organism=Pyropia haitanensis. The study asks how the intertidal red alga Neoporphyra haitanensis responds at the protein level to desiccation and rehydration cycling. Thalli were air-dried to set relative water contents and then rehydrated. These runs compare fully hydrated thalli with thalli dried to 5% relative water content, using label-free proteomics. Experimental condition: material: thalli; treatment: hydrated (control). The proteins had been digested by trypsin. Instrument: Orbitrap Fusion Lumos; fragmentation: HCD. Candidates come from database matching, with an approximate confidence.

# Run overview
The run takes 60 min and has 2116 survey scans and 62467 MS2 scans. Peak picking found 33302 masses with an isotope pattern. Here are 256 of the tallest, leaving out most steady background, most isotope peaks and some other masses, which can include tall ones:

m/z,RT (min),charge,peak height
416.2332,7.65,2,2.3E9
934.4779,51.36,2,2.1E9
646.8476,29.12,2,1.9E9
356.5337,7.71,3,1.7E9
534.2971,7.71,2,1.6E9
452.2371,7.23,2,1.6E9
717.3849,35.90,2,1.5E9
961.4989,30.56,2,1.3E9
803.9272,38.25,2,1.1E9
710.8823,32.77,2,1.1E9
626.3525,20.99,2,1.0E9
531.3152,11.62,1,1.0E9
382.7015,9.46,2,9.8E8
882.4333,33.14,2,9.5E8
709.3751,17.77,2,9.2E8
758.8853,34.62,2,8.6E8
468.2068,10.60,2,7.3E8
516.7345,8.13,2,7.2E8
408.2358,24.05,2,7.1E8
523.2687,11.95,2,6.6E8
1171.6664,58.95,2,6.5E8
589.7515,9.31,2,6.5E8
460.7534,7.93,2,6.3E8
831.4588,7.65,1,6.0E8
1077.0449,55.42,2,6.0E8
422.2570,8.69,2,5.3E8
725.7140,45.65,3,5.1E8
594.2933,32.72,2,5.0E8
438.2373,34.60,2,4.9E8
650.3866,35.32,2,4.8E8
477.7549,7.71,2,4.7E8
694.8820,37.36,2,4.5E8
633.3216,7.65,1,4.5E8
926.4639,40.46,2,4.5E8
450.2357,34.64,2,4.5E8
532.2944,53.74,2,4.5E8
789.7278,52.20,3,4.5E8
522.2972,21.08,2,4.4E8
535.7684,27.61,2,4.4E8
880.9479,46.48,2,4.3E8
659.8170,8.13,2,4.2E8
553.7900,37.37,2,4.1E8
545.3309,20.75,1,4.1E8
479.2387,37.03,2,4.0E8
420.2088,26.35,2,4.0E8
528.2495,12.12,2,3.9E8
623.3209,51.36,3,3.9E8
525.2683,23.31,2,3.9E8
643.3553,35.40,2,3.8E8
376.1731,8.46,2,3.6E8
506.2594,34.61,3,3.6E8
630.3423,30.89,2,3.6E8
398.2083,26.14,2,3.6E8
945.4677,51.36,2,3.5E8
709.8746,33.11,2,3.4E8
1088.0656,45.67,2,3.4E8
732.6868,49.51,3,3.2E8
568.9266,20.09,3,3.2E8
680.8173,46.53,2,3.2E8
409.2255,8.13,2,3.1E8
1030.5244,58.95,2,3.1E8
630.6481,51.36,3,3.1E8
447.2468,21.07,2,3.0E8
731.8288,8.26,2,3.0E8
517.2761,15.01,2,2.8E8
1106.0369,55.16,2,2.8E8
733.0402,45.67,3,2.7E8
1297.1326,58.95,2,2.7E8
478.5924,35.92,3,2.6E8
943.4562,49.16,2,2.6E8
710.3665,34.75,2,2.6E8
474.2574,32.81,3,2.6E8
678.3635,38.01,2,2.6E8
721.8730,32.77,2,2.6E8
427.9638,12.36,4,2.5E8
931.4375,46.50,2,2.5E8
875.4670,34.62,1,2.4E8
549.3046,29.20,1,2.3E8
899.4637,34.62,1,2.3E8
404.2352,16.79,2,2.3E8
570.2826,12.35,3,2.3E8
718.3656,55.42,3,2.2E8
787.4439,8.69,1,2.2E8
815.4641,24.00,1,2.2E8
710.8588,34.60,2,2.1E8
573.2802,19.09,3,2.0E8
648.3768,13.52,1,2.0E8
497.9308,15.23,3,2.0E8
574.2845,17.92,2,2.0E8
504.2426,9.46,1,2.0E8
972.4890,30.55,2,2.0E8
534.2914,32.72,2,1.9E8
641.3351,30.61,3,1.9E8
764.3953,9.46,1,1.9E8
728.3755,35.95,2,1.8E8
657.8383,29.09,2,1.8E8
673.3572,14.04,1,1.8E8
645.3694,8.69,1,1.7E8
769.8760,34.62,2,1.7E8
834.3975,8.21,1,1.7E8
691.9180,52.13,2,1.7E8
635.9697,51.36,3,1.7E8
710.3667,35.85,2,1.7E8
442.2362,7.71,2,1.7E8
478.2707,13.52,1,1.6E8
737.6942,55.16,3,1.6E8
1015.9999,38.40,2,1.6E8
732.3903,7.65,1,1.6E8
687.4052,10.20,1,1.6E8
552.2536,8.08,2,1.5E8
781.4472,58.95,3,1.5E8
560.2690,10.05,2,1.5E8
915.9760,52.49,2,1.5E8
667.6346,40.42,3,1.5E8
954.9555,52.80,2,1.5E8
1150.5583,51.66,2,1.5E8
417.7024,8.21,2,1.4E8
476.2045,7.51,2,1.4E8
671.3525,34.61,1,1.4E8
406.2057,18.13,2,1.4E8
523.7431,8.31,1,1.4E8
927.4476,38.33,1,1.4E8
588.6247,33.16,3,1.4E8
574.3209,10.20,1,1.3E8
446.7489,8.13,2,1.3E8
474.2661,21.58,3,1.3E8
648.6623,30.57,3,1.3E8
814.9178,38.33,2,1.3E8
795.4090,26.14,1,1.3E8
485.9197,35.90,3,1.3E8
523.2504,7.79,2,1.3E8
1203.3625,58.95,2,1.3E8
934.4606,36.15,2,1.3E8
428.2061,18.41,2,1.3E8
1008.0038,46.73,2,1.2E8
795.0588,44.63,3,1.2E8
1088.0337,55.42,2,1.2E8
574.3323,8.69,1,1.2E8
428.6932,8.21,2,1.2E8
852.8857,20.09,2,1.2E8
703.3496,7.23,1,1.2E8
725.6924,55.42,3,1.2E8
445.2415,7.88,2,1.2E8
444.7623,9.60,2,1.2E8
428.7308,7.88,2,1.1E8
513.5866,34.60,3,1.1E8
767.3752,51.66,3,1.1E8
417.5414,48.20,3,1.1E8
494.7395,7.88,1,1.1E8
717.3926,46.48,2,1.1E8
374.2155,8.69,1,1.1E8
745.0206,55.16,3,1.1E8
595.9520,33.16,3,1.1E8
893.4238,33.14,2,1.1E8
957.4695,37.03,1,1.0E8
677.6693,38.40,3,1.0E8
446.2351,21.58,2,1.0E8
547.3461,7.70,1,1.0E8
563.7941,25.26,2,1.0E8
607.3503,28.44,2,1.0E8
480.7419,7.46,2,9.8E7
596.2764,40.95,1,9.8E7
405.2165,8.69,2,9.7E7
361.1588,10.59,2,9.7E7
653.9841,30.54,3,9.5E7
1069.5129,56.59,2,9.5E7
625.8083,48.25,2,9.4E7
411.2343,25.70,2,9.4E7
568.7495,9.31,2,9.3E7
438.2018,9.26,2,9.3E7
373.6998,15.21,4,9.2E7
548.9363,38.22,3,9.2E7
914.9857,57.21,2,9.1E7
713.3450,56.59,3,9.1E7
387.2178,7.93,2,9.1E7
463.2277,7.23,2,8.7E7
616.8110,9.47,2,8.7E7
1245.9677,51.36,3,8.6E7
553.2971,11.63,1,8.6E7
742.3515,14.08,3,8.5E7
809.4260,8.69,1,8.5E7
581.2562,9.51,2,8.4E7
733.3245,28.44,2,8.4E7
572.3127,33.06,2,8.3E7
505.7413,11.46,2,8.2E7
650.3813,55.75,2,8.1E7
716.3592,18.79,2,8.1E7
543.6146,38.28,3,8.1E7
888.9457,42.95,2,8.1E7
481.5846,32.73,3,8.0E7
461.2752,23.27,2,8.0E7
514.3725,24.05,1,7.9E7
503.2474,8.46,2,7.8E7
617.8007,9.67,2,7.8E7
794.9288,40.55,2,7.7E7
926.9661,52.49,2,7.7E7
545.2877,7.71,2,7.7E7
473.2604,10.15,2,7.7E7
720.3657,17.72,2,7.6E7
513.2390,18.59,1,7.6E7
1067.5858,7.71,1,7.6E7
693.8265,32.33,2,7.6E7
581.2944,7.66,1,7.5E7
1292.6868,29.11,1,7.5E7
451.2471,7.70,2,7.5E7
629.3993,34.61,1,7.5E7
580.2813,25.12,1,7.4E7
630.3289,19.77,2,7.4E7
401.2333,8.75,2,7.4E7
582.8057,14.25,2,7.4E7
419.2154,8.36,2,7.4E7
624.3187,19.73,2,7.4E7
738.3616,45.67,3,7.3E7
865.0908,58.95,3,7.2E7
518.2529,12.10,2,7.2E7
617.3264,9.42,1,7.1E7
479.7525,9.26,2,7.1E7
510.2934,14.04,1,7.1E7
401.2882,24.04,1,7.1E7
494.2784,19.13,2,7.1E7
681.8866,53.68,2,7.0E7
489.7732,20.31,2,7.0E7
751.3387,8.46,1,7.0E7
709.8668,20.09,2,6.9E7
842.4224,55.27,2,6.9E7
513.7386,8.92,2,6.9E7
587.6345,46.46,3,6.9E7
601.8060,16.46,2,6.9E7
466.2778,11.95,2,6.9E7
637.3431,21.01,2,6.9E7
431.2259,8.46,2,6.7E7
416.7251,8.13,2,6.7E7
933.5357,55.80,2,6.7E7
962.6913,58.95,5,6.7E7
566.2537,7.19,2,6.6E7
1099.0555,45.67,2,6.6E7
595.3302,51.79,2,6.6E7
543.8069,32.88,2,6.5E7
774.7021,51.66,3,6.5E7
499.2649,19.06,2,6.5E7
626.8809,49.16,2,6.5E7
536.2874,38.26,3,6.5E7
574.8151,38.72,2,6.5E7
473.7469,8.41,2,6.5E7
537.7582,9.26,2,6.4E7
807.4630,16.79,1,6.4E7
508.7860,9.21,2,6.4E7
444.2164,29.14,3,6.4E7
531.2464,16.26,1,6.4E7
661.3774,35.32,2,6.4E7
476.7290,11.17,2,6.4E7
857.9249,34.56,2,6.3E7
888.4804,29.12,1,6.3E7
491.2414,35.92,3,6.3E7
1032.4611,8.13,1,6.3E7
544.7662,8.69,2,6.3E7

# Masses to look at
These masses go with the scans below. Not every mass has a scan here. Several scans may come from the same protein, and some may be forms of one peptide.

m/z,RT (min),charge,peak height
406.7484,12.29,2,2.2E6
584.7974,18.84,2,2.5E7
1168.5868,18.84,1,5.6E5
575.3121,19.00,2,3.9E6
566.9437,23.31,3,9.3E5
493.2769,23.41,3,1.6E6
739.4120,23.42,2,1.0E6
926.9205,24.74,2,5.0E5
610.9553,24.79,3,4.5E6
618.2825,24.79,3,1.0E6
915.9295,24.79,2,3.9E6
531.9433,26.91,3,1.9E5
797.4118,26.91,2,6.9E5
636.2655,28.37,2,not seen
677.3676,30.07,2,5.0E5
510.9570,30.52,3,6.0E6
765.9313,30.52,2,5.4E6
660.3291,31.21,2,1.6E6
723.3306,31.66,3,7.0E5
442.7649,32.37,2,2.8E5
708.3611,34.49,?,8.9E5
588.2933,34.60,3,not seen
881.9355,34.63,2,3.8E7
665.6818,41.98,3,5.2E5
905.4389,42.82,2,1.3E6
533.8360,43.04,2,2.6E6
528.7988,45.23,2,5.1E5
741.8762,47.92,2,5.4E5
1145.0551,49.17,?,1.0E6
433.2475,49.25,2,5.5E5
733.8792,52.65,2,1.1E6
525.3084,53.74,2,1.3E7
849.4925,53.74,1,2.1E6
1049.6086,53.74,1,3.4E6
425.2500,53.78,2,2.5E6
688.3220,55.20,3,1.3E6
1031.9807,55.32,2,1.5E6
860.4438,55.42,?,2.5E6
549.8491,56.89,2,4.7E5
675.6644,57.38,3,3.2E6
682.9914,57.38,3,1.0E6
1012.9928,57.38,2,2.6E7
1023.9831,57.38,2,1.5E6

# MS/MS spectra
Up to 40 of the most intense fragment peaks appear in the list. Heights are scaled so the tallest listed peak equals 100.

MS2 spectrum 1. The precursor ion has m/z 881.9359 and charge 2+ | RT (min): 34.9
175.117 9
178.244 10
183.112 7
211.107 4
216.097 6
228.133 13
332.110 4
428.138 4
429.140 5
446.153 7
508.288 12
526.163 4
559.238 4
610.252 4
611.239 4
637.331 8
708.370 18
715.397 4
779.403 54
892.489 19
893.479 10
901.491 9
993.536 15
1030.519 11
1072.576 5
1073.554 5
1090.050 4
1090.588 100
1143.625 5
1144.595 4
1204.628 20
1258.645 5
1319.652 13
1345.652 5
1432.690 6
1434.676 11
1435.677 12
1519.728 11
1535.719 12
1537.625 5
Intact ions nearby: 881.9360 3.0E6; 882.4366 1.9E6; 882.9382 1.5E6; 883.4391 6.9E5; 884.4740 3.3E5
Putative peptide: INTDDNPTIAAEYGIR
Probability correct: 99%
Matched peaks:
y1	175.117
b2-NH3	211.107
int(NT)	216.097
b2	228.133
int(TDD)	332.110
int(NTDD)	446.153
y4	508.288
b5	559.238
y5	637.331
y6	708.370
y7	779.403
y8	892.489
y9	993.536
y10-H2O	1072.576
y10-NH3	1073.554
y10	1090.588
y11	1204.628
y12	1319.652
y13	1434.676
y13+i	1435.677
y14	1535.719

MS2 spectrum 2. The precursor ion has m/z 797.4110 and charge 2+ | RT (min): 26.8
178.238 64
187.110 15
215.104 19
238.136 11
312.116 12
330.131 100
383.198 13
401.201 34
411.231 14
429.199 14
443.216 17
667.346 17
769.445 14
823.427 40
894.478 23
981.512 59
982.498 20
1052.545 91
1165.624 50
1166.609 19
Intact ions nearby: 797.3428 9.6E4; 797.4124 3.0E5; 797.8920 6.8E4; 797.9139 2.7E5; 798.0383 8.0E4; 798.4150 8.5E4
Putative peptide: VDDVIASAGVQQTYK
Probability correct: 99%
Matched peaks:
a2	187.110
b2	215.104
b3-H2O	312.116
b3	330.131
y3	411.231
b4	429.199
int(DDVI)	443.216
y5	667.346
y7	823.427
y8	894.478
y9	981.512
y10	1052.545
y11	1165.624

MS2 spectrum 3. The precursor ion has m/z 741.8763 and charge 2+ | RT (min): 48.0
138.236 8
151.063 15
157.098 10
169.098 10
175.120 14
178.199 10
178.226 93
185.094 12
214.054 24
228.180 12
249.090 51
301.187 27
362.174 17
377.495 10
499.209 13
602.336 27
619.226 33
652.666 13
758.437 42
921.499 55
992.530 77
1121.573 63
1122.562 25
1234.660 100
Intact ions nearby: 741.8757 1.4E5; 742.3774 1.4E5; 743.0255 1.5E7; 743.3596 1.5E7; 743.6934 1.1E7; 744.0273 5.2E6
Putative peptide: TM(+15.99)LEAYGVWQLR
Probability correct: 99%
Matched peaks:
int(GV)	157.098
y1	175.120
b2	249.090
b3	362.174
y4	602.336
y6	758.437
y7	921.499
y8	992.530
y9	1121.573
y10	1234.660

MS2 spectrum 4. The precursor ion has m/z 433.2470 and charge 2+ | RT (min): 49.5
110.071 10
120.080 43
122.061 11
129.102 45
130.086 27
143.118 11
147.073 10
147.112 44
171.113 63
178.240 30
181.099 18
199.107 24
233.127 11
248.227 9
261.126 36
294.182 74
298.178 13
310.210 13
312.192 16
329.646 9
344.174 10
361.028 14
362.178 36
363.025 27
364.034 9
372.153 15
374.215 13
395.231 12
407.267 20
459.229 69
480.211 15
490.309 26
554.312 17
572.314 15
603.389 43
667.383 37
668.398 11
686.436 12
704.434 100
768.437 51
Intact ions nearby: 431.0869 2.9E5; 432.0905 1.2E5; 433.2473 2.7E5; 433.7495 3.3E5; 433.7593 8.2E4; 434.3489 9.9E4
Putative peptide: PTLM(+15.99)IFK
Probability correct: 99%
Matched peaks:
imm(F)	120.080
y1-H2O	129.102
y1-NH3	130.086
y1	147.112
a2	171.113
b2-H2O	181.099
b2	199.107
int(LM(+15.99))	261.126
y2	294.182
b3	312.192
int(TLM(+15.99))	362.178
b4-CH4SO	395.231
y3	407.267
b4	459.229
b5	572.314
y5-CH4SO	603.389
y5	667.383
y6-CH4SO	704.434
y6	768.437

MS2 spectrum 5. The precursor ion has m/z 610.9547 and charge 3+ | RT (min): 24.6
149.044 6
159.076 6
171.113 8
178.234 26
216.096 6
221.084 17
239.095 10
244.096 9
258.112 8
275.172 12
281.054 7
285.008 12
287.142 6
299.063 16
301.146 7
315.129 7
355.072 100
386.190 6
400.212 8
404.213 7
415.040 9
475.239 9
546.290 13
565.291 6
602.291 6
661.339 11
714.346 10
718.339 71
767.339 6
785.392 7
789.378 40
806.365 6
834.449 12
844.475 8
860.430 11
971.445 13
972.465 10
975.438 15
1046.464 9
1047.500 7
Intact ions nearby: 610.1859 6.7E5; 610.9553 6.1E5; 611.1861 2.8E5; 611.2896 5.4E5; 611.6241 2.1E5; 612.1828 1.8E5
Putative peptide: AVTGAAQDAADAAGDAAEGAK
Probability correct: 99%
Matched peaks:
b2	171.113
y3	275.172
int(AQD)	315.129
y9-H2O^2	386.190
y4	404.213
y6	546.290
b8	714.346
y8	718.339
b9	785.392
y9	789.378
b11	971.445
y11	975.438
y12	1046.464

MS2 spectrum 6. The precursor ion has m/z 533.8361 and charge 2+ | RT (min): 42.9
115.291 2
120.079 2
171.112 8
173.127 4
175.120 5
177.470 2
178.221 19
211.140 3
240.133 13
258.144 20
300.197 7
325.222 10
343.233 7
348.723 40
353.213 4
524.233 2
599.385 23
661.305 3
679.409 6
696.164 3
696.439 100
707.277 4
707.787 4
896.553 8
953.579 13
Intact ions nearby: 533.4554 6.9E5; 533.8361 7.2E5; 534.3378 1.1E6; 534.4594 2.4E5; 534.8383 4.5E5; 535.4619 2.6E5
Putative peptide: LGSLPPLTIR
Probability correct: 99%
Matched peaks:
b2	171.112
y1	175.120
b3-H2O	240.133
b3	258.144
y5^2	300.197
y6^2	348.723
b4-H2O	353.213
y5	599.385
y6-NH3	679.409
y6	696.439
y8	896.553
y9	953.579

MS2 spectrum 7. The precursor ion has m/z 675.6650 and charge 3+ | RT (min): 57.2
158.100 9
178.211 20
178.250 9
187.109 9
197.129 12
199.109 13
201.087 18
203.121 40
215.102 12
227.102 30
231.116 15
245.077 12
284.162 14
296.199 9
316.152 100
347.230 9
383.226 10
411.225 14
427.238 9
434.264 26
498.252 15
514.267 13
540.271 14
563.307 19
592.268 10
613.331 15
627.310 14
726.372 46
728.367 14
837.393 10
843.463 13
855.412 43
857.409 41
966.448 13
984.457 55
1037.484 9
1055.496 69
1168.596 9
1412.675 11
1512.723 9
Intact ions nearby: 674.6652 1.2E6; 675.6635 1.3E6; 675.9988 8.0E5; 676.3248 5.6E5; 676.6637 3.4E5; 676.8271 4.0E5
Putative peptide: MVSPVVDEIAEEYESSIK
Probability correct: 99%
Matched peaks:
int(VS)	187.109
int(PV)	197.129
int(AE)	201.087
a2	203.121
int(VD)	215.102
b2	231.116
int(DE)	245.077
int(VSP)	284.162
int(PVV)	296.199
y3	347.230
int(PVVD)	411.225
y4	434.264
b5	514.267
int(PVVDE)	540.271
y5	563.307
b6	613.331
y6	726.372
b7	728.367
y7-H2O	837.393
y7	855.412
b8	857.409
y8-H2O	966.448
y8	984.457
y9-H2O	1037.484
y9	1055.496
y10	1168.596

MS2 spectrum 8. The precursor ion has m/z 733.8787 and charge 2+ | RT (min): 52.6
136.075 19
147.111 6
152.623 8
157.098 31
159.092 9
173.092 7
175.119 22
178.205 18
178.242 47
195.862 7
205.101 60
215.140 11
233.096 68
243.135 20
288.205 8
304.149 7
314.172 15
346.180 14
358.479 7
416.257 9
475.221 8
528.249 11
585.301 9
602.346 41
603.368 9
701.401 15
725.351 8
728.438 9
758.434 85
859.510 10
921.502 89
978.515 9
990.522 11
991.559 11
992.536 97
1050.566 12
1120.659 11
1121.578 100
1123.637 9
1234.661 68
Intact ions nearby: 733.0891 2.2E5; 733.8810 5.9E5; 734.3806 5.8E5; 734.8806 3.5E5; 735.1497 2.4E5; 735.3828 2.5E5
Against scan 3, the neutral mass is about 16.00 Da lighter. Shared peaks include that scan's y1, y4, y6, y7, y8, y9 and y10. Moved by the same mass: that scan's b2 to 233.096, b3 to 346.180.
Putative peptide: TMLEAYGVWQLR
Probability correct: 99%
Matched peaks:
imm(Y)	136.075
int(GV)	157.098
imm(W)	159.092
y1	175.119
a2	205.101
int(LE-CO)	215.140
b2	233.096
int(LE)	243.135
y2	288.205
int(LEA)	314.172
b3	346.180
y3	416.257
b4	475.221
b5-H2O	528.249
y4	602.346
y5	701.401
prec-NH3^2	725.351
y6	758.434
y7	921.502
y8	992.536
y9	1121.578
y10	1234.661

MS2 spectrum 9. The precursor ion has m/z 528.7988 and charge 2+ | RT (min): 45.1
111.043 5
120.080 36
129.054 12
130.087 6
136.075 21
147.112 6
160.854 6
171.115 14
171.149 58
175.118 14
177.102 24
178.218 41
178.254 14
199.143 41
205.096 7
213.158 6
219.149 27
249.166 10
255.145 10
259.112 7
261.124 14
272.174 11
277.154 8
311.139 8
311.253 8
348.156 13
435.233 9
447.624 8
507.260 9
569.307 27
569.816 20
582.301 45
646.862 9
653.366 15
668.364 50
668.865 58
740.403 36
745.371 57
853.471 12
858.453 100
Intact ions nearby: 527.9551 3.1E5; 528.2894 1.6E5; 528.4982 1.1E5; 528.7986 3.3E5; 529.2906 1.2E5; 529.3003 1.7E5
Putative peptide: VVLYFYPR
Probability correct: 99%
Matched peaks:
imm(F)	120.080
imm(Y)	136.075
a2	171.149
y1	175.118
b2	199.143
int(VL)	213.158
y2-NH3	255.145
int(YP)	261.124
y2	272.174
int(LY)	277.154
int(YF)	311.139
y3	435.233
y4	582.301
y5	745.371
y6	858.453

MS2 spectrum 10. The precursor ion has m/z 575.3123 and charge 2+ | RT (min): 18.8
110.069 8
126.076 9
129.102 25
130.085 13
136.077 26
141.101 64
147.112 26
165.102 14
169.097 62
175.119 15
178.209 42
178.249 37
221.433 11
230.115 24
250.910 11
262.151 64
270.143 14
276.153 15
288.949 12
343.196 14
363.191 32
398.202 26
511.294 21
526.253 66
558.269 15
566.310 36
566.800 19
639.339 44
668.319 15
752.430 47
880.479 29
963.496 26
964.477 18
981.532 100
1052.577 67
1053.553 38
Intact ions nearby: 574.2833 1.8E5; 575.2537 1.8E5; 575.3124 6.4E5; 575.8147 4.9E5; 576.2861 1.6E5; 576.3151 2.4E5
Putative peptide: PATQIIYSEK
Probability correct: 99%
Matched peaks:
y1-H2O	129.102
y1-NH3	130.085
imm(Y)	136.077
a2	141.101
y1	147.112
b2	169.097
int(TQ)	230.115
b3	270.143
y2	276.153
int(TQI)	343.196
y3	363.191
b4	398.202
b5	511.294
y4	526.253
prec-H2O^2	566.310
prec-NH3^2	566.800
y5	639.339
y6	752.430
y7	880.479
y8-H2O	963.496
y8	981.532
y9	1052.577

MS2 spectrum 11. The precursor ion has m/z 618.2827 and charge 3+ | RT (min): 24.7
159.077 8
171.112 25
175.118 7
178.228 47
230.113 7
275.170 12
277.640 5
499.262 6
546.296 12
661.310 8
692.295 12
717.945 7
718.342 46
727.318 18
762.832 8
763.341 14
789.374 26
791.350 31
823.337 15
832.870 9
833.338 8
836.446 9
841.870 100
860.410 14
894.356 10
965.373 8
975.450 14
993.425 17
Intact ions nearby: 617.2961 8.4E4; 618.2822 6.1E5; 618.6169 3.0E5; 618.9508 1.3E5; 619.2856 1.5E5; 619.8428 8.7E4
Relative to scan 5, the neutral mass is about 21.98 Da heavier. Shared peaks include that scan's b2, y3, y6, y8, y9 and y11. Moved by the same mass: scan 5's b11 to 993.425.
Putative peptide: AVTGAAQDAADAAGDAAEGAK and a sodium ion in place of a proton (+21.982 Da), position not fixed by the fragments
Probability correct: 90%
Matched peaks:
int(TG)	159.077
b2	171.112
int(TGA)	230.113
y3	275.170
y6	546.296
y7	661.310
y8	718.342
y16^2	727.318
y17^2	762.832
y9	789.374
y18^2	791.350
y19-H2O^2	832.870
y19-NH3^2	833.338
y19^2	841.870
y10	860.410
y11	975.450
b11	993.425

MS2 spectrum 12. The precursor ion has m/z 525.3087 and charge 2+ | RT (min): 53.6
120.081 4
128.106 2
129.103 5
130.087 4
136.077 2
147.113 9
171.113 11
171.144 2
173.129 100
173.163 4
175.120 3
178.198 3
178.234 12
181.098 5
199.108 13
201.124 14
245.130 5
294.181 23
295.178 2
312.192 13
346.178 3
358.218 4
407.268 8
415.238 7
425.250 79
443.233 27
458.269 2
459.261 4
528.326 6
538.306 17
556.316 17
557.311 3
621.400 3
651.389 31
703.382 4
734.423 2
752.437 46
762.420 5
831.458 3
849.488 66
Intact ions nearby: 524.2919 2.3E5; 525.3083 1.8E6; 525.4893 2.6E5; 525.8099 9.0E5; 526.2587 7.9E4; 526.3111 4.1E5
Against scan 4, this peptide measures about 184.12 Da heavier. Recurring here: scan 4's y1, y2 and y3.
Putative peptide: SIPTLMIFK
Probability correct: 99%
Matched peaks:
imm(F)	120.081
y1-H2O	129.103
y1-NH3	130.087
y1	147.113
int(PT-CO)	171.113
a2	173.129
int(PT-H2O)	181.098
int(PT)	199.108
b2	201.124
int(LM)	245.130
y2	294.181
int(IPT)	312.192
int(TLM)	346.178
int(LMI)	358.218
y3	407.268
y7^2	425.250
int(PTLM)	443.233
int(TLMI)	459.261
y4	538.306
int(PTLMI)	556.316
y5	651.389
int(PTLMIF)	703.382
y6-H2O	734.423
y6	752.437
y7	849.488

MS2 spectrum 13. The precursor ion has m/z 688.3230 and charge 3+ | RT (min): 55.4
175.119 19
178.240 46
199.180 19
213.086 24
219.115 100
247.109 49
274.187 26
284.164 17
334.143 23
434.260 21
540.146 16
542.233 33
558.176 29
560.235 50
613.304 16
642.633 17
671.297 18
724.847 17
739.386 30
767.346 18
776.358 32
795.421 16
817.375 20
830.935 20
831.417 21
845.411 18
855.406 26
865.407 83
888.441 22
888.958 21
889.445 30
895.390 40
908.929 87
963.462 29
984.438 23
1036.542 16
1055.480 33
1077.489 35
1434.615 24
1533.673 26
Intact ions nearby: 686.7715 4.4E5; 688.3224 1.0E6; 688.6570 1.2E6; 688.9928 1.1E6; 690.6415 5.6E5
Relative to scan 7, this peptide measures about 37.97 Da heavier. The peaks in common include that scan's y4, y7, y8 and y9. Shifted by that mass: that scan's b8 to 895.390.
Putative peptide: M(+15.99)VSPVVDEIAEEYESSIK with a sodium ion in place of a proton (+21.982 Da) (unlocalised)
Probability correct: 90%
Matched peaks:
a2	219.115
b2	247.109
b3	334.143
y4	434.260
y13^2	767.346
y7	855.406
y15^2	865.407
b8	895.390
y16^2	908.929
y8	984.438
y9	1055.480
y12	1434.615
y13	1533.673

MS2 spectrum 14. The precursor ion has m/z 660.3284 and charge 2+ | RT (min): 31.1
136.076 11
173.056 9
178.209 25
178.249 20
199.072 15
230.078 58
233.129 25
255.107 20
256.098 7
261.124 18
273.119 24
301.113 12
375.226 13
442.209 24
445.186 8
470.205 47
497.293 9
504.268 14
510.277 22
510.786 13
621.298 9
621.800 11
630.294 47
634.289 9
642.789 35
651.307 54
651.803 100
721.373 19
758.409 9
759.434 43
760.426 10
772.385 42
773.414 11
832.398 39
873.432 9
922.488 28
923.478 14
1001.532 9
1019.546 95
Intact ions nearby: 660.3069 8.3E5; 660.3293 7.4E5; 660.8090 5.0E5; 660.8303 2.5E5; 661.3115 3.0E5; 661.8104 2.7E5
Putative peptide: GDGAPYVGVELDK
Probability correct: 95%
Matched peaks:
imm(Y)	136.076
b2	173.056
b3	230.078
int(PY-CO)	233.129
int(PY)	261.124
a4	273.119
b4	301.113
y3	375.226
y4	504.268
y9^2	510.277
y7	759.434
y8	922.488
y9-H2O	1001.532
y9	1019.546

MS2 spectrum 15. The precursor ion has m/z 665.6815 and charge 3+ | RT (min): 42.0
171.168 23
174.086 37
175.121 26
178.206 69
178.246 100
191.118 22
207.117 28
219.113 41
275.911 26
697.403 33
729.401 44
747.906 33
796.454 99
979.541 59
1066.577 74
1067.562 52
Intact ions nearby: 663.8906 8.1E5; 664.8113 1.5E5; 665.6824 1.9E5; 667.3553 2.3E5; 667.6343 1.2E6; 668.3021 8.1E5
Putative peptide: NSSDPTTLISHLNIQQAR
Probability correct: 90%
Matched peaks:
a2	174.086
y1	175.121
y12^2	697.403
y6	729.401
y14^2	796.454
y8	979.541
y9	1066.577

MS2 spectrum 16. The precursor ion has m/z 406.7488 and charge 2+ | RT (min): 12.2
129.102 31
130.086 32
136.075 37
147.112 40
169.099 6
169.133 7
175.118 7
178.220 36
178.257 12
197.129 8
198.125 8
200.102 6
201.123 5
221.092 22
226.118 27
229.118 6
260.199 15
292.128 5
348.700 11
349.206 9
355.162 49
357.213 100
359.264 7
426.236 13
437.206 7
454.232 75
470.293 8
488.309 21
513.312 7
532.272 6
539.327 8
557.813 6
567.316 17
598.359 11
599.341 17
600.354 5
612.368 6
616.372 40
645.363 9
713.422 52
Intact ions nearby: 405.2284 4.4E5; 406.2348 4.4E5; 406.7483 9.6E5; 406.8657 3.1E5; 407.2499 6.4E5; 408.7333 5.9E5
Putative peptide: VPQEVIK
Probability correct: 99%
Matched peaks:
y1-H2O	129.102
y1-NH3	130.086
y1	147.112
a2	169.133
b2	197.129
int(PQ-CO)	198.125
int(EV-CO)	201.123
int(PQ)	226.118
int(EV)	229.118
y2	260.199
y6-NH3^2	348.700
int(PQE)	355.162
y6^2	357.213
y3	359.264
a4	426.236
b4-NH3	437.206
b4	454.232
y4-H2O	470.293
y4	488.309
int(PQEVI)	567.316
y5-H2O	598.359
y5-NH3	599.341
y5	616.372
y6	713.422

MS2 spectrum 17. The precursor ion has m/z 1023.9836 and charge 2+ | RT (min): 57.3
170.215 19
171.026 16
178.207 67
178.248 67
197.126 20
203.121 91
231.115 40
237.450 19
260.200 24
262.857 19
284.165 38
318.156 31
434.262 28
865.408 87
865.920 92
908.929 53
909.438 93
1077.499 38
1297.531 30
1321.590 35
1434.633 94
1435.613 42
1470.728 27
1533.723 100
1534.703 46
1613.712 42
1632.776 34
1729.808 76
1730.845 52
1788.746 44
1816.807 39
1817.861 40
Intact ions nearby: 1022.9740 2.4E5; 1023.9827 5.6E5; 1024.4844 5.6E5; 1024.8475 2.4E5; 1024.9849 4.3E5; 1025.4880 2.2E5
Putative peptide: MVSPVVDEIAEEYESSIK and a sodium ion in place of a proton (+21.982 Da), position not fixed by the fragments
Probability correct: 40%
Matched peaks:
a2	203.121
b2	231.115
y2	260.200
y4	434.262
y15^2	865.408
y16^2	908.929
y16^2+i	909.438
b12	1321.590
y12	1434.633
y13	1533.723
b14	1613.712
y14	1632.776
y15	1729.808

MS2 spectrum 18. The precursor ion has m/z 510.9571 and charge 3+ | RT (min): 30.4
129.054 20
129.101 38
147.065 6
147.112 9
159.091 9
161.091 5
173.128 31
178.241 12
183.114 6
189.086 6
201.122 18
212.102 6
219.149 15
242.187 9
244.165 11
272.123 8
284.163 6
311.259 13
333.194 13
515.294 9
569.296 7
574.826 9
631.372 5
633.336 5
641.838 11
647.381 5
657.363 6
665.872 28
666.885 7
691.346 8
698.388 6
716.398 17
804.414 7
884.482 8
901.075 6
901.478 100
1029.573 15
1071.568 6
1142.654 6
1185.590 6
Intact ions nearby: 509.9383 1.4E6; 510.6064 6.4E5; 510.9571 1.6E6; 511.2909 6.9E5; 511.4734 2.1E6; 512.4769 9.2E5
Putative peptide: VTSTLKPLTQEWK
Probability correct: 99%
Matched peaks:
y1-H2O	129.101
y1	147.112
imm(W)	159.091
int(TS-CO)	161.091
a2	173.128
b2-H2O	183.114
int(TS)	189.086
b2	201.122
int(LK)	242.187
y2	333.194
y8^2	515.294
int(PLTQE)	569.296
y11-NH3^2	657.363
y11^2	665.872
y5	691.346
y12^2	716.398
y6	804.414
y7	901.478
y8	1029.573
y9	1142.654

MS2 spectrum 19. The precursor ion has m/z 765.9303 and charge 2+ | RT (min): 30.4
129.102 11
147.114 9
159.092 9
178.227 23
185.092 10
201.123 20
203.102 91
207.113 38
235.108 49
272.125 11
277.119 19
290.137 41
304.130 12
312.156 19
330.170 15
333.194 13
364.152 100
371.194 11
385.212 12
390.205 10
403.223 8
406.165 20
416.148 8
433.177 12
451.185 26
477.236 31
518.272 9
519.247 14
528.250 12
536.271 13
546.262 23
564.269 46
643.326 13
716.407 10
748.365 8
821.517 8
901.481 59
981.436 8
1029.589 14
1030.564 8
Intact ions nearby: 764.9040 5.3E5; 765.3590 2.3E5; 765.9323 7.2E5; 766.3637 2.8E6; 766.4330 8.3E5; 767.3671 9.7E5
Same neutral mass as scan 18, at another charge and at about the same time. Recurring here: that scan's b2, y1, y2, y7, y8 and y12^2.
Putative peptide: VTSTLKPLTQEWK
Probability correct: 99%
Matched peaks:
y1-H2O	129.102
y1	147.114
imm(W)	159.092
b2	201.123
y2	333.194
b4-H2O	371.194
y12^2	716.407
y7	901.481
y8	1029.589

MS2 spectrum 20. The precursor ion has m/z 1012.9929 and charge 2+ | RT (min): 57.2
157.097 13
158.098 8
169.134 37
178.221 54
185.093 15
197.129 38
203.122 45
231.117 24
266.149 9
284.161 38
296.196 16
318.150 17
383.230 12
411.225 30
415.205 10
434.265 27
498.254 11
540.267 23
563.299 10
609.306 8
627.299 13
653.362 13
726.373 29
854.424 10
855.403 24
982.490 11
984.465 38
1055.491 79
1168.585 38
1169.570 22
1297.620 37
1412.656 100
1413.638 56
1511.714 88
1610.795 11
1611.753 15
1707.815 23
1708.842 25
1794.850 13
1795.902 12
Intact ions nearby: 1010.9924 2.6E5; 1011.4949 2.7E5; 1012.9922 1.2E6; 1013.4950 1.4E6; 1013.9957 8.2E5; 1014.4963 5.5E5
The same neutral mass as scan 7, at another charge and at about the same time. The peaks in common include scan 7's b2, y4, y5, y6, y7, y8, y9 and y10.
Putative peptide: MVSPVVDEIAEEYESSIK
Probability correct: 99%
Matched peaks:
int(SP-CO)	157.097
int(PV-CO)	169.134
int(SP)	185.093
int(PV)	197.129
a2	203.122
b2	231.117
int(VSP-H2O)	266.149
int(VSP)	284.161
int(PVV)	296.196
b3	318.150
int(VSPV)	383.230
int(PVVD)	411.225
b4	415.205
y4	434.265
int(PVVDE)	540.267
y5	563.299
y6	726.373
y15^2	854.424
y7	855.403
y8	984.465
y9	1055.491
y10	1168.585
y11	1297.620
y12	1412.656
y13	1511.714
y14	1610.795
y15	1707.815
y16	1794.850

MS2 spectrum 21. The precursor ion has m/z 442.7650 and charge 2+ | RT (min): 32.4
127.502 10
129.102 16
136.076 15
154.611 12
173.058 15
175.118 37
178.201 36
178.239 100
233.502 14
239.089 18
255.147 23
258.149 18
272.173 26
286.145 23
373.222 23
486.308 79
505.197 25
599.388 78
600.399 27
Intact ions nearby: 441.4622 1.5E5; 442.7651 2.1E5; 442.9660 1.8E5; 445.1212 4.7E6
Putative peptide: DGLLITPR
Probability correct: 99%
Matched peaks:
b2	173.058
y1	175.118
y2-NH3	255.147
a3	258.149
y2	272.173
b3	286.145
y3	373.222
y4	486.308
y5	599.388

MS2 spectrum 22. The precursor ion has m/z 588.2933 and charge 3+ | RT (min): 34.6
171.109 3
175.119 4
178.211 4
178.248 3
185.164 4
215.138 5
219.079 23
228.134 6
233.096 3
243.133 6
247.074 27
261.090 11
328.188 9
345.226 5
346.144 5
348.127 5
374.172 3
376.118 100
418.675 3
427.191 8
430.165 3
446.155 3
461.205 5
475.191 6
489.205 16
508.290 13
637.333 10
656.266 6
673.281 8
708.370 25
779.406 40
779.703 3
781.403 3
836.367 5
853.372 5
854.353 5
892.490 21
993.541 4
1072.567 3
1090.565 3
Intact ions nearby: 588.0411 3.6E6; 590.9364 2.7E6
Same neutral mass as scan 1, in a different charge state and at about the same time. The peaks in common include that scan's b2, y1, y4, y5, y6, y7, y8 and y9.
Putative peptide: INTDDNPTIAAEYGIR
Probability correct: 99%
Matched peaks:
y1	175.119
b2	228.134
y3	345.226
int(NTDD)	446.155
y4	508.290
y5	637.333
b6	673.281
y6	708.370
y7	779.406
b8-H2O	853.372
b8-NH3	854.353
y8	892.490
y9	993.541

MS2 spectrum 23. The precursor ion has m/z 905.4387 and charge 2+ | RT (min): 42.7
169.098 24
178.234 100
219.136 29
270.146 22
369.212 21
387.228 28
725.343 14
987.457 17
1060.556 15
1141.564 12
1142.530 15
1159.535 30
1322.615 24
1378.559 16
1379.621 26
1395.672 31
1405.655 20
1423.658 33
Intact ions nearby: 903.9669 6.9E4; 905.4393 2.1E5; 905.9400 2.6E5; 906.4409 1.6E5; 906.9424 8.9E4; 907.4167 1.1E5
Putative peptide: RPAGDLDFDTAYTPATV
Probability correct: 90%
Matched peaks:
int(PA)	169.098
y2	219.136
int(TPA)	270.146
y4-H2O	369.212
y4	387.228
b9	987.457
b11-NH3	1142.530
b11	1159.535
b12	1322.615
a13	1395.672
b13-H2O	1405.655
b13	1423.658

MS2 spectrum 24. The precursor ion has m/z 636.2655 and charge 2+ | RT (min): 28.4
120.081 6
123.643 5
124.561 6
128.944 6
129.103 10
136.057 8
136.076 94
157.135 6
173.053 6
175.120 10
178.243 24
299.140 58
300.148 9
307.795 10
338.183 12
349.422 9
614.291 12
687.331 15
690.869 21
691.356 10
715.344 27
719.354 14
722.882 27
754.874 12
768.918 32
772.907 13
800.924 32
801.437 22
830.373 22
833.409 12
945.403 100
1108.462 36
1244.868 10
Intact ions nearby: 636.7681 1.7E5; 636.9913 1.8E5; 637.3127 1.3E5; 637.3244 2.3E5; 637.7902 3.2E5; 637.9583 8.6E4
Putative peptide: YYDDTFEYR
Probability correct: 99%
Matched peaks:
imm(F)	120.081
imm(Y)	136.076
y1	175.120
a2	299.140
y2	338.183
y4	614.291
y5	715.344
y6	830.373
y7	945.403
y8	1108.462

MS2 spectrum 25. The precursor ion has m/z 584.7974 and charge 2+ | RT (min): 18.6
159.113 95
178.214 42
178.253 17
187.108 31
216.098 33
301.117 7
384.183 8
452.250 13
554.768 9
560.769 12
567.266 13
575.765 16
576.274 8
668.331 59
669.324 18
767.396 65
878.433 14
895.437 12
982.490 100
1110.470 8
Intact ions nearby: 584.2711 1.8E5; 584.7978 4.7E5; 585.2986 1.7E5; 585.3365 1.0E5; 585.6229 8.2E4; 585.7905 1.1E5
Putative peptide: SVSQVTDASFK
Probability correct: 99%
Matched peaks:
a2	159.113
b2	187.108
int(SQ)	216.098
b4-H2O	384.183
y4	452.250
y5	567.266
prec-NH3^2	576.274
y6	668.331
y7	767.396
y8-NH3	878.433
y8	895.437
y9	982.490

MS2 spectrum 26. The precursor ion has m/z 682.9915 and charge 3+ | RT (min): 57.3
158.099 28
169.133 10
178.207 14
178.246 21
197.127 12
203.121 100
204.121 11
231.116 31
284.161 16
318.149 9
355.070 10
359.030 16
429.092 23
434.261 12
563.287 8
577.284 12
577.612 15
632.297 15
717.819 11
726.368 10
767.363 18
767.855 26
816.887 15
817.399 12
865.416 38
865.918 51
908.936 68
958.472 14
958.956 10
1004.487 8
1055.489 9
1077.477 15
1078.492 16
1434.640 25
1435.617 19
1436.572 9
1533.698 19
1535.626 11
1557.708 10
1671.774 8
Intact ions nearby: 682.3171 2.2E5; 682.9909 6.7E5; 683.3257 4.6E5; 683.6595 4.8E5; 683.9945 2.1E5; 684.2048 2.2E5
Relative to scan 13, this peptide measures about 15.99 Da lighter. The peaks in common include that scan's y4, y9, y12, y13, y13^2, y15^2 and y16^2. Moved by the same mass: scan 13's b2 to 231.116, b3 to 318.149.
Putative peptide: MVSPVVDEIAEEYESSIK + a sodium ion in place of a proton (+21.982 Da) (site open)
Probability correct: 90%
Matched peaks:
a2	203.121
b2	231.116
int(VSP)	284.161
b3	318.149
y4	434.261
y12^2	717.819
y6	726.368
y13^2	767.363
y14^2	816.887
y15^2	865.416
y15^2+i	865.918
y16^2	908.936
y17^2	958.472
y9	1055.489
y12	1434.640
y13	1533.698

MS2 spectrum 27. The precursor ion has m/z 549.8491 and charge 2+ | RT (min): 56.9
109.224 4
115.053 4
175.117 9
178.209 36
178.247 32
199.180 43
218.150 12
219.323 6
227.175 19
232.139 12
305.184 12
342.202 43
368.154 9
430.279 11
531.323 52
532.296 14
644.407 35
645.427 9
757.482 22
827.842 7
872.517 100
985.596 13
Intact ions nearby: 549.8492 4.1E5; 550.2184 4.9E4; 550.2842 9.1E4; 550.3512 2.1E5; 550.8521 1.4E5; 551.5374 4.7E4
Putative peptide: LLDLLTVVGR
Probability correct: 99%
Matched peaks:
y1	175.117
a2	199.180
b2	227.175
y2	232.139
b3	342.202
y4	430.279
y5	531.323
y6	644.407
y7	757.482
y8	872.517
y9	985.596

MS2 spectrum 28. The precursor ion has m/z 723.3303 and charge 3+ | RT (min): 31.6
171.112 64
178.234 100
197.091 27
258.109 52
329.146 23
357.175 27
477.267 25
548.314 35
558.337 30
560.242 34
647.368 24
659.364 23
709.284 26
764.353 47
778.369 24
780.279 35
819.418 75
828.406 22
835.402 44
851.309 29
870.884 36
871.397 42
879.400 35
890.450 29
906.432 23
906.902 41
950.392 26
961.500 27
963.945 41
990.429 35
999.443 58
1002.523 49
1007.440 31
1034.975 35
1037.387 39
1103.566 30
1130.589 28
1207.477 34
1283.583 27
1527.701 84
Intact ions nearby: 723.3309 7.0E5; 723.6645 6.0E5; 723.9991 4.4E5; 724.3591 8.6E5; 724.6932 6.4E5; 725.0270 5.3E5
Putative peptide: VAADAANVASDAADAAGDAAAETK, carrying a sodium ion in place of a proton (+21.982 Da) at an undetermined site
Probability correct: 35%
Matched peaks:
b2	171.112
b4	357.175
y19^2	870.884
b11-NH3	990.429
y22^2	999.443
b11	1007.440
y23^2	1034.975

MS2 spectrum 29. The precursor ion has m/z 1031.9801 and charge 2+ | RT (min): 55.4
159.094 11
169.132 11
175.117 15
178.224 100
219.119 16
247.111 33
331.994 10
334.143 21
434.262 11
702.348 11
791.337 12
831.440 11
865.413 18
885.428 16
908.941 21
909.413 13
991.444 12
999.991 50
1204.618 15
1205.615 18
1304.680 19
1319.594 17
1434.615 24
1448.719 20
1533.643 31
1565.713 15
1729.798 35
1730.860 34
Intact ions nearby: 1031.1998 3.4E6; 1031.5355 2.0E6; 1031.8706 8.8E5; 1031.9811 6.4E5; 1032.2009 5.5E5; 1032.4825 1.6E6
Putative peptide: M(+15.99)VSPVVDEIAEEYESSIK, carrying a sodium ion in place of a proton (+21.982 Da) at an undetermined site
Probability correct: 40%
Matched peaks:
a2	219.119
b2	247.111
b3	334.143
y4	434.262
y15^2	865.413
y16^2	908.941
y11	1319.594
y12	1434.615
y15	1729.798

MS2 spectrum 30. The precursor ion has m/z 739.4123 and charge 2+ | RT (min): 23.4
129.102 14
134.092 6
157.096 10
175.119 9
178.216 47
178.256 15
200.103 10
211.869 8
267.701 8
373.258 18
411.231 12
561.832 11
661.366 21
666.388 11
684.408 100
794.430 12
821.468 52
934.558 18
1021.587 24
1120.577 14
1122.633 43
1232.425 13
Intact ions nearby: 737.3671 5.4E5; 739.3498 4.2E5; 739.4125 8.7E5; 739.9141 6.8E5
Putative peptide: GVAQTSLHPVDVVR
Probability correct: 99%
Matched peaks:
a2	129.102
b2	157.096
y1	175.119
int(AQ)	200.103
y3	373.258
y7^2	411.231
y12^2	661.366
y6-H2O	666.388
y6	684.408
b8	794.430
y7	821.468
y8	934.558
y9	1021.587
y10	1122.633

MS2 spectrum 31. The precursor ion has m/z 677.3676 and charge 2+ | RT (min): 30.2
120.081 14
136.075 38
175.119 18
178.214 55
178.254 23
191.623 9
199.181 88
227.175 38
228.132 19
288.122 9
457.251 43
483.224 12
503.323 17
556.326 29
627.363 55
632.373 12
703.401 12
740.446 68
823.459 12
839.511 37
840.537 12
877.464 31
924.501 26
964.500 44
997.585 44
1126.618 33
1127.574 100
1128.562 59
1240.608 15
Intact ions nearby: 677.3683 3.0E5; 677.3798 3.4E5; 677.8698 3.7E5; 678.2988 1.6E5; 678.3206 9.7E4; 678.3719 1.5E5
Putative peptide: LIYSSSAEGLVSK
Probability correct: 99%
Matched peaks:
imm(Y)	136.075
a2	199.181
b2	227.175
int(SAE)	288.122
y5	503.323
y6	632.373
y7	703.401
y9	877.464
y10	964.500
y11	1127.574

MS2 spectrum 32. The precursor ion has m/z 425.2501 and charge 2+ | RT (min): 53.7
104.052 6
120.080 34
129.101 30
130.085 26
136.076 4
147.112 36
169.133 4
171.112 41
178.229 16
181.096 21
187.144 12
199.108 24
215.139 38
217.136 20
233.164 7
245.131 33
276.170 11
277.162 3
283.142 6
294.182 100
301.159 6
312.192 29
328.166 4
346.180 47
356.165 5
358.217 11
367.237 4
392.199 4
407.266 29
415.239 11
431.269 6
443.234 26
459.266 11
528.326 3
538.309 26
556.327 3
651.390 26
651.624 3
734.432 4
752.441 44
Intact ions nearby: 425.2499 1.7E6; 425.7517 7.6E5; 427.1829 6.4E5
Compared with scan 4, this peptide measures about 15.99 Da lighter. Recurring here: that scan's b2, b3, y1, y2 and y3. Moved by the same mass: that scan's b4 to 443.234, y5 to 651.390, y6 to 752.441.
Putative peptide: PTLMIFK
Probability correct: 99%
Matched peaks:
imm(M)	104.052
imm(F)	120.080
y1-H2O	129.101
y1-NH3	130.085
y1	147.112
a2	171.112
b2-H2O	181.096
int(TL-CO)	187.144
b2	199.108
int(TL)	215.139
int(LM-CO)	217.136
int(LM)	245.131
y2-H2O	276.170
y2	294.182
b3	312.192
int(TLM)	346.180
int(LMI)	358.217
int(MIF)	392.199
y3	407.266
a4	415.239
b4	443.234
int(TLMI)	459.266
y4	538.309
y5	651.390
y6-H2O	734.432
y6	752.441

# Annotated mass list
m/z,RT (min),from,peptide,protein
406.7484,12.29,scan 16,VPQEVIK,Uncharacterized protein (A0ACC3BMW6)
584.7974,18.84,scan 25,SVSQVTDASFK,trxA
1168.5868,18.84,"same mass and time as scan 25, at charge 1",SVSQVTDASFK,trxA
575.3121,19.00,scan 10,PATQIIYSEK,Uncharacterized protein (A0ACC3CFM5)
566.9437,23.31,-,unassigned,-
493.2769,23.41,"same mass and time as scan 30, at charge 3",GVAQTSLHPVDVVR,Uncharacterized protein (A0ACC3BMW6)
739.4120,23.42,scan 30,GVAQTSLHPVDVVR,Uncharacterized protein (A0ACC3BMW6)
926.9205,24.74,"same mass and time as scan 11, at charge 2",AVTGAAQDAADAAGDAAEGAK + a sodium ion in place of a proton (+21.982 Da) (site open),Uncharacterized protein (A0ACC3BLM8)
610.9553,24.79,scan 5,AVTGAAQDAADAAGDAAEGAK,Uncharacterized protein (A0ACC3BLM8)
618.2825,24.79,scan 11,"AVTGAAQDAADAAGDAAEGAK, carrying a sodium ion in place of a proton (+21.982 Da) at an undetermined site",Uncharacterized protein (A0ACC3BLM8)
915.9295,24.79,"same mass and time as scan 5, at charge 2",AVTGAAQDAADAAGDAAEGAK,Uncharacterized protein (A0ACC3BLM8)
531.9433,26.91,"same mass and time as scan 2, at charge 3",VDDVIASAGVQQTYK,Uncharacterized protein (A0ACC3BLM8)
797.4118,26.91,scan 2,VDDVIASAGVQQTYK,Uncharacterized protein (A0ACC3BLM8)
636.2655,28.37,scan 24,YYDDTFEYR,Uncharacterized protein (A0ACC3CFM5)
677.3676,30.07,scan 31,LIYSSSAEGLVSK,Uncharacterized protein (A0ACC3BTF6)
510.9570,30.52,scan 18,VTSTLKPLTQEWK,Uncharacterized protein (A0ACC3BLM8)
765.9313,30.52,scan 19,VTSTLKPLTQEWK,Uncharacterized protein (A0ACC3BLM8)
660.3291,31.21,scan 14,GDGAPYVGVELDK,Uncharacterized protein (A0ACC3BLM8)
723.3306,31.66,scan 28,"VAADAANVASDAADAAGDAAAETK, carrying a sodium ion in place of a proton (+21.982 Da) at an undetermined site (only a guess)","Uncharacterized protein (A0ACC3BLM8), if the peptide is right"
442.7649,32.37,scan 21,DGLLITPR,argB
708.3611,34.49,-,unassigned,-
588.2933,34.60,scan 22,INTDDNPTIAAEYGIR,trxA
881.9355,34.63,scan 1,INTDDNPTIAAEYGIR,trxA
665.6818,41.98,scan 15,NSSDPTTLISHLNIQQAR,argB
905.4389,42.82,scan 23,RPAGDLDFDTAYTPATV,Uncharacterized protein (A0ACC3BW47)
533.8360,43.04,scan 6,LGSLPPLTIR,Uncharacterized protein (A0ACC3BLM8)
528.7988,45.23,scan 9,VVLYFYPR,Uncharacterized protein (A0ACC3C100)
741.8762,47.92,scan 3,TM(+15.99)LEAYGVWQLR,Uncharacterized protein (A0ACC3C100)
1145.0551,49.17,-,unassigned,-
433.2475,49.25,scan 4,PTLM(+15.99)IFK,trxA
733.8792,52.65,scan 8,TMLEAYGVWQLR,Uncharacterized protein (A0ACC3C100)
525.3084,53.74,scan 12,SIPTLMIFK,trxA
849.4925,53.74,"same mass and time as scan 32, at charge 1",PTLMIFK,trxA
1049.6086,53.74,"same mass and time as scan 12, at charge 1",SIPTLMIFK,trxA
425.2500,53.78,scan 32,PTLMIFK,trxA
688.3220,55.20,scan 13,"M(+15.99)VSPVVDEIAEEYESSIK plus a sodium ion in place of a proton (+21.982 Da), site not determined",trxA
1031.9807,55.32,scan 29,M(+15.99)VSPVVDEIAEEYESSIK with a sodium ion in place of a proton (+21.982 Da); the site is not settled (only a guess),"trxA, if the peptide is right"
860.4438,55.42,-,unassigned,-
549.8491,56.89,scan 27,LLDLLTVVGR,Uncharacterized protein (A0ACC3CIG3)
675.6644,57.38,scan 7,MVSPVVDEIAEEYESSIK,trxA
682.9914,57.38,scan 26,"MVSPVVDEIAEEYESSIK plus a sodium ion in place of a proton (+21.982 Da), site not determined",trxA
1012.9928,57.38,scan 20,MVSPVVDEIAEEYESSIK,trxA
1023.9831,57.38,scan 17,"MVSPVVDEIAEEYESSIK, carrying a sodium ion in place of a proton (+21.982 Da) at an undetermined site (only a guess)","trxA, if the peptide is right"

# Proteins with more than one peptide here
- Scans 1, 4, 7, 12, 13, 20, 22, 25, 26 and 32: 5 peptides of Thioredoxin (trxA, P50254, Pyropia yezoensis). These scans cover residues 2-12, 36-53 and 57-81 of its 107 residues. Scans 17 and 29 may belong here too.
- Scans 2, 5, 6, 11, 14, 18 and 19: 5 peptides of Uncharacterized protein (I4F81_001470, A0ACC3BLM8, Pyropia yezoensis). These scans cover residues 328-348, 602-614, 640-652 and 679-703 of its 723 residues. Scan 28 may belong here too.
- Scans 3, 8 and 9: 2 peptides of Uncharacterized protein (I4F81_006229, A0ACC3C100, Pyropia yezoensis). These scans cover residues 156-163 and 221-232 of its 278 residues.
- Scans 10 and 24: 2 peptides of Uncharacterized protein (I4F81_011538, A0ACC3CFM5, Pyropia yezoensis). These scans cover residues 2-20 of its 77 residues.
- Scans 15 and 21: 2 peptides of Acetylglutamate kinase (argB, M9PRT5, Pyropia haitanensis). These scans cover residues 126-133 and 210-227 of its 284 residues.
- Scans 16 and 30: 2 peptides of Uncharacterized protein (I4F81_001431, A0ACC3BMW6, Pyropia yezoensis). These scans cover residues 64-77 and 153-159 of its 368 residues.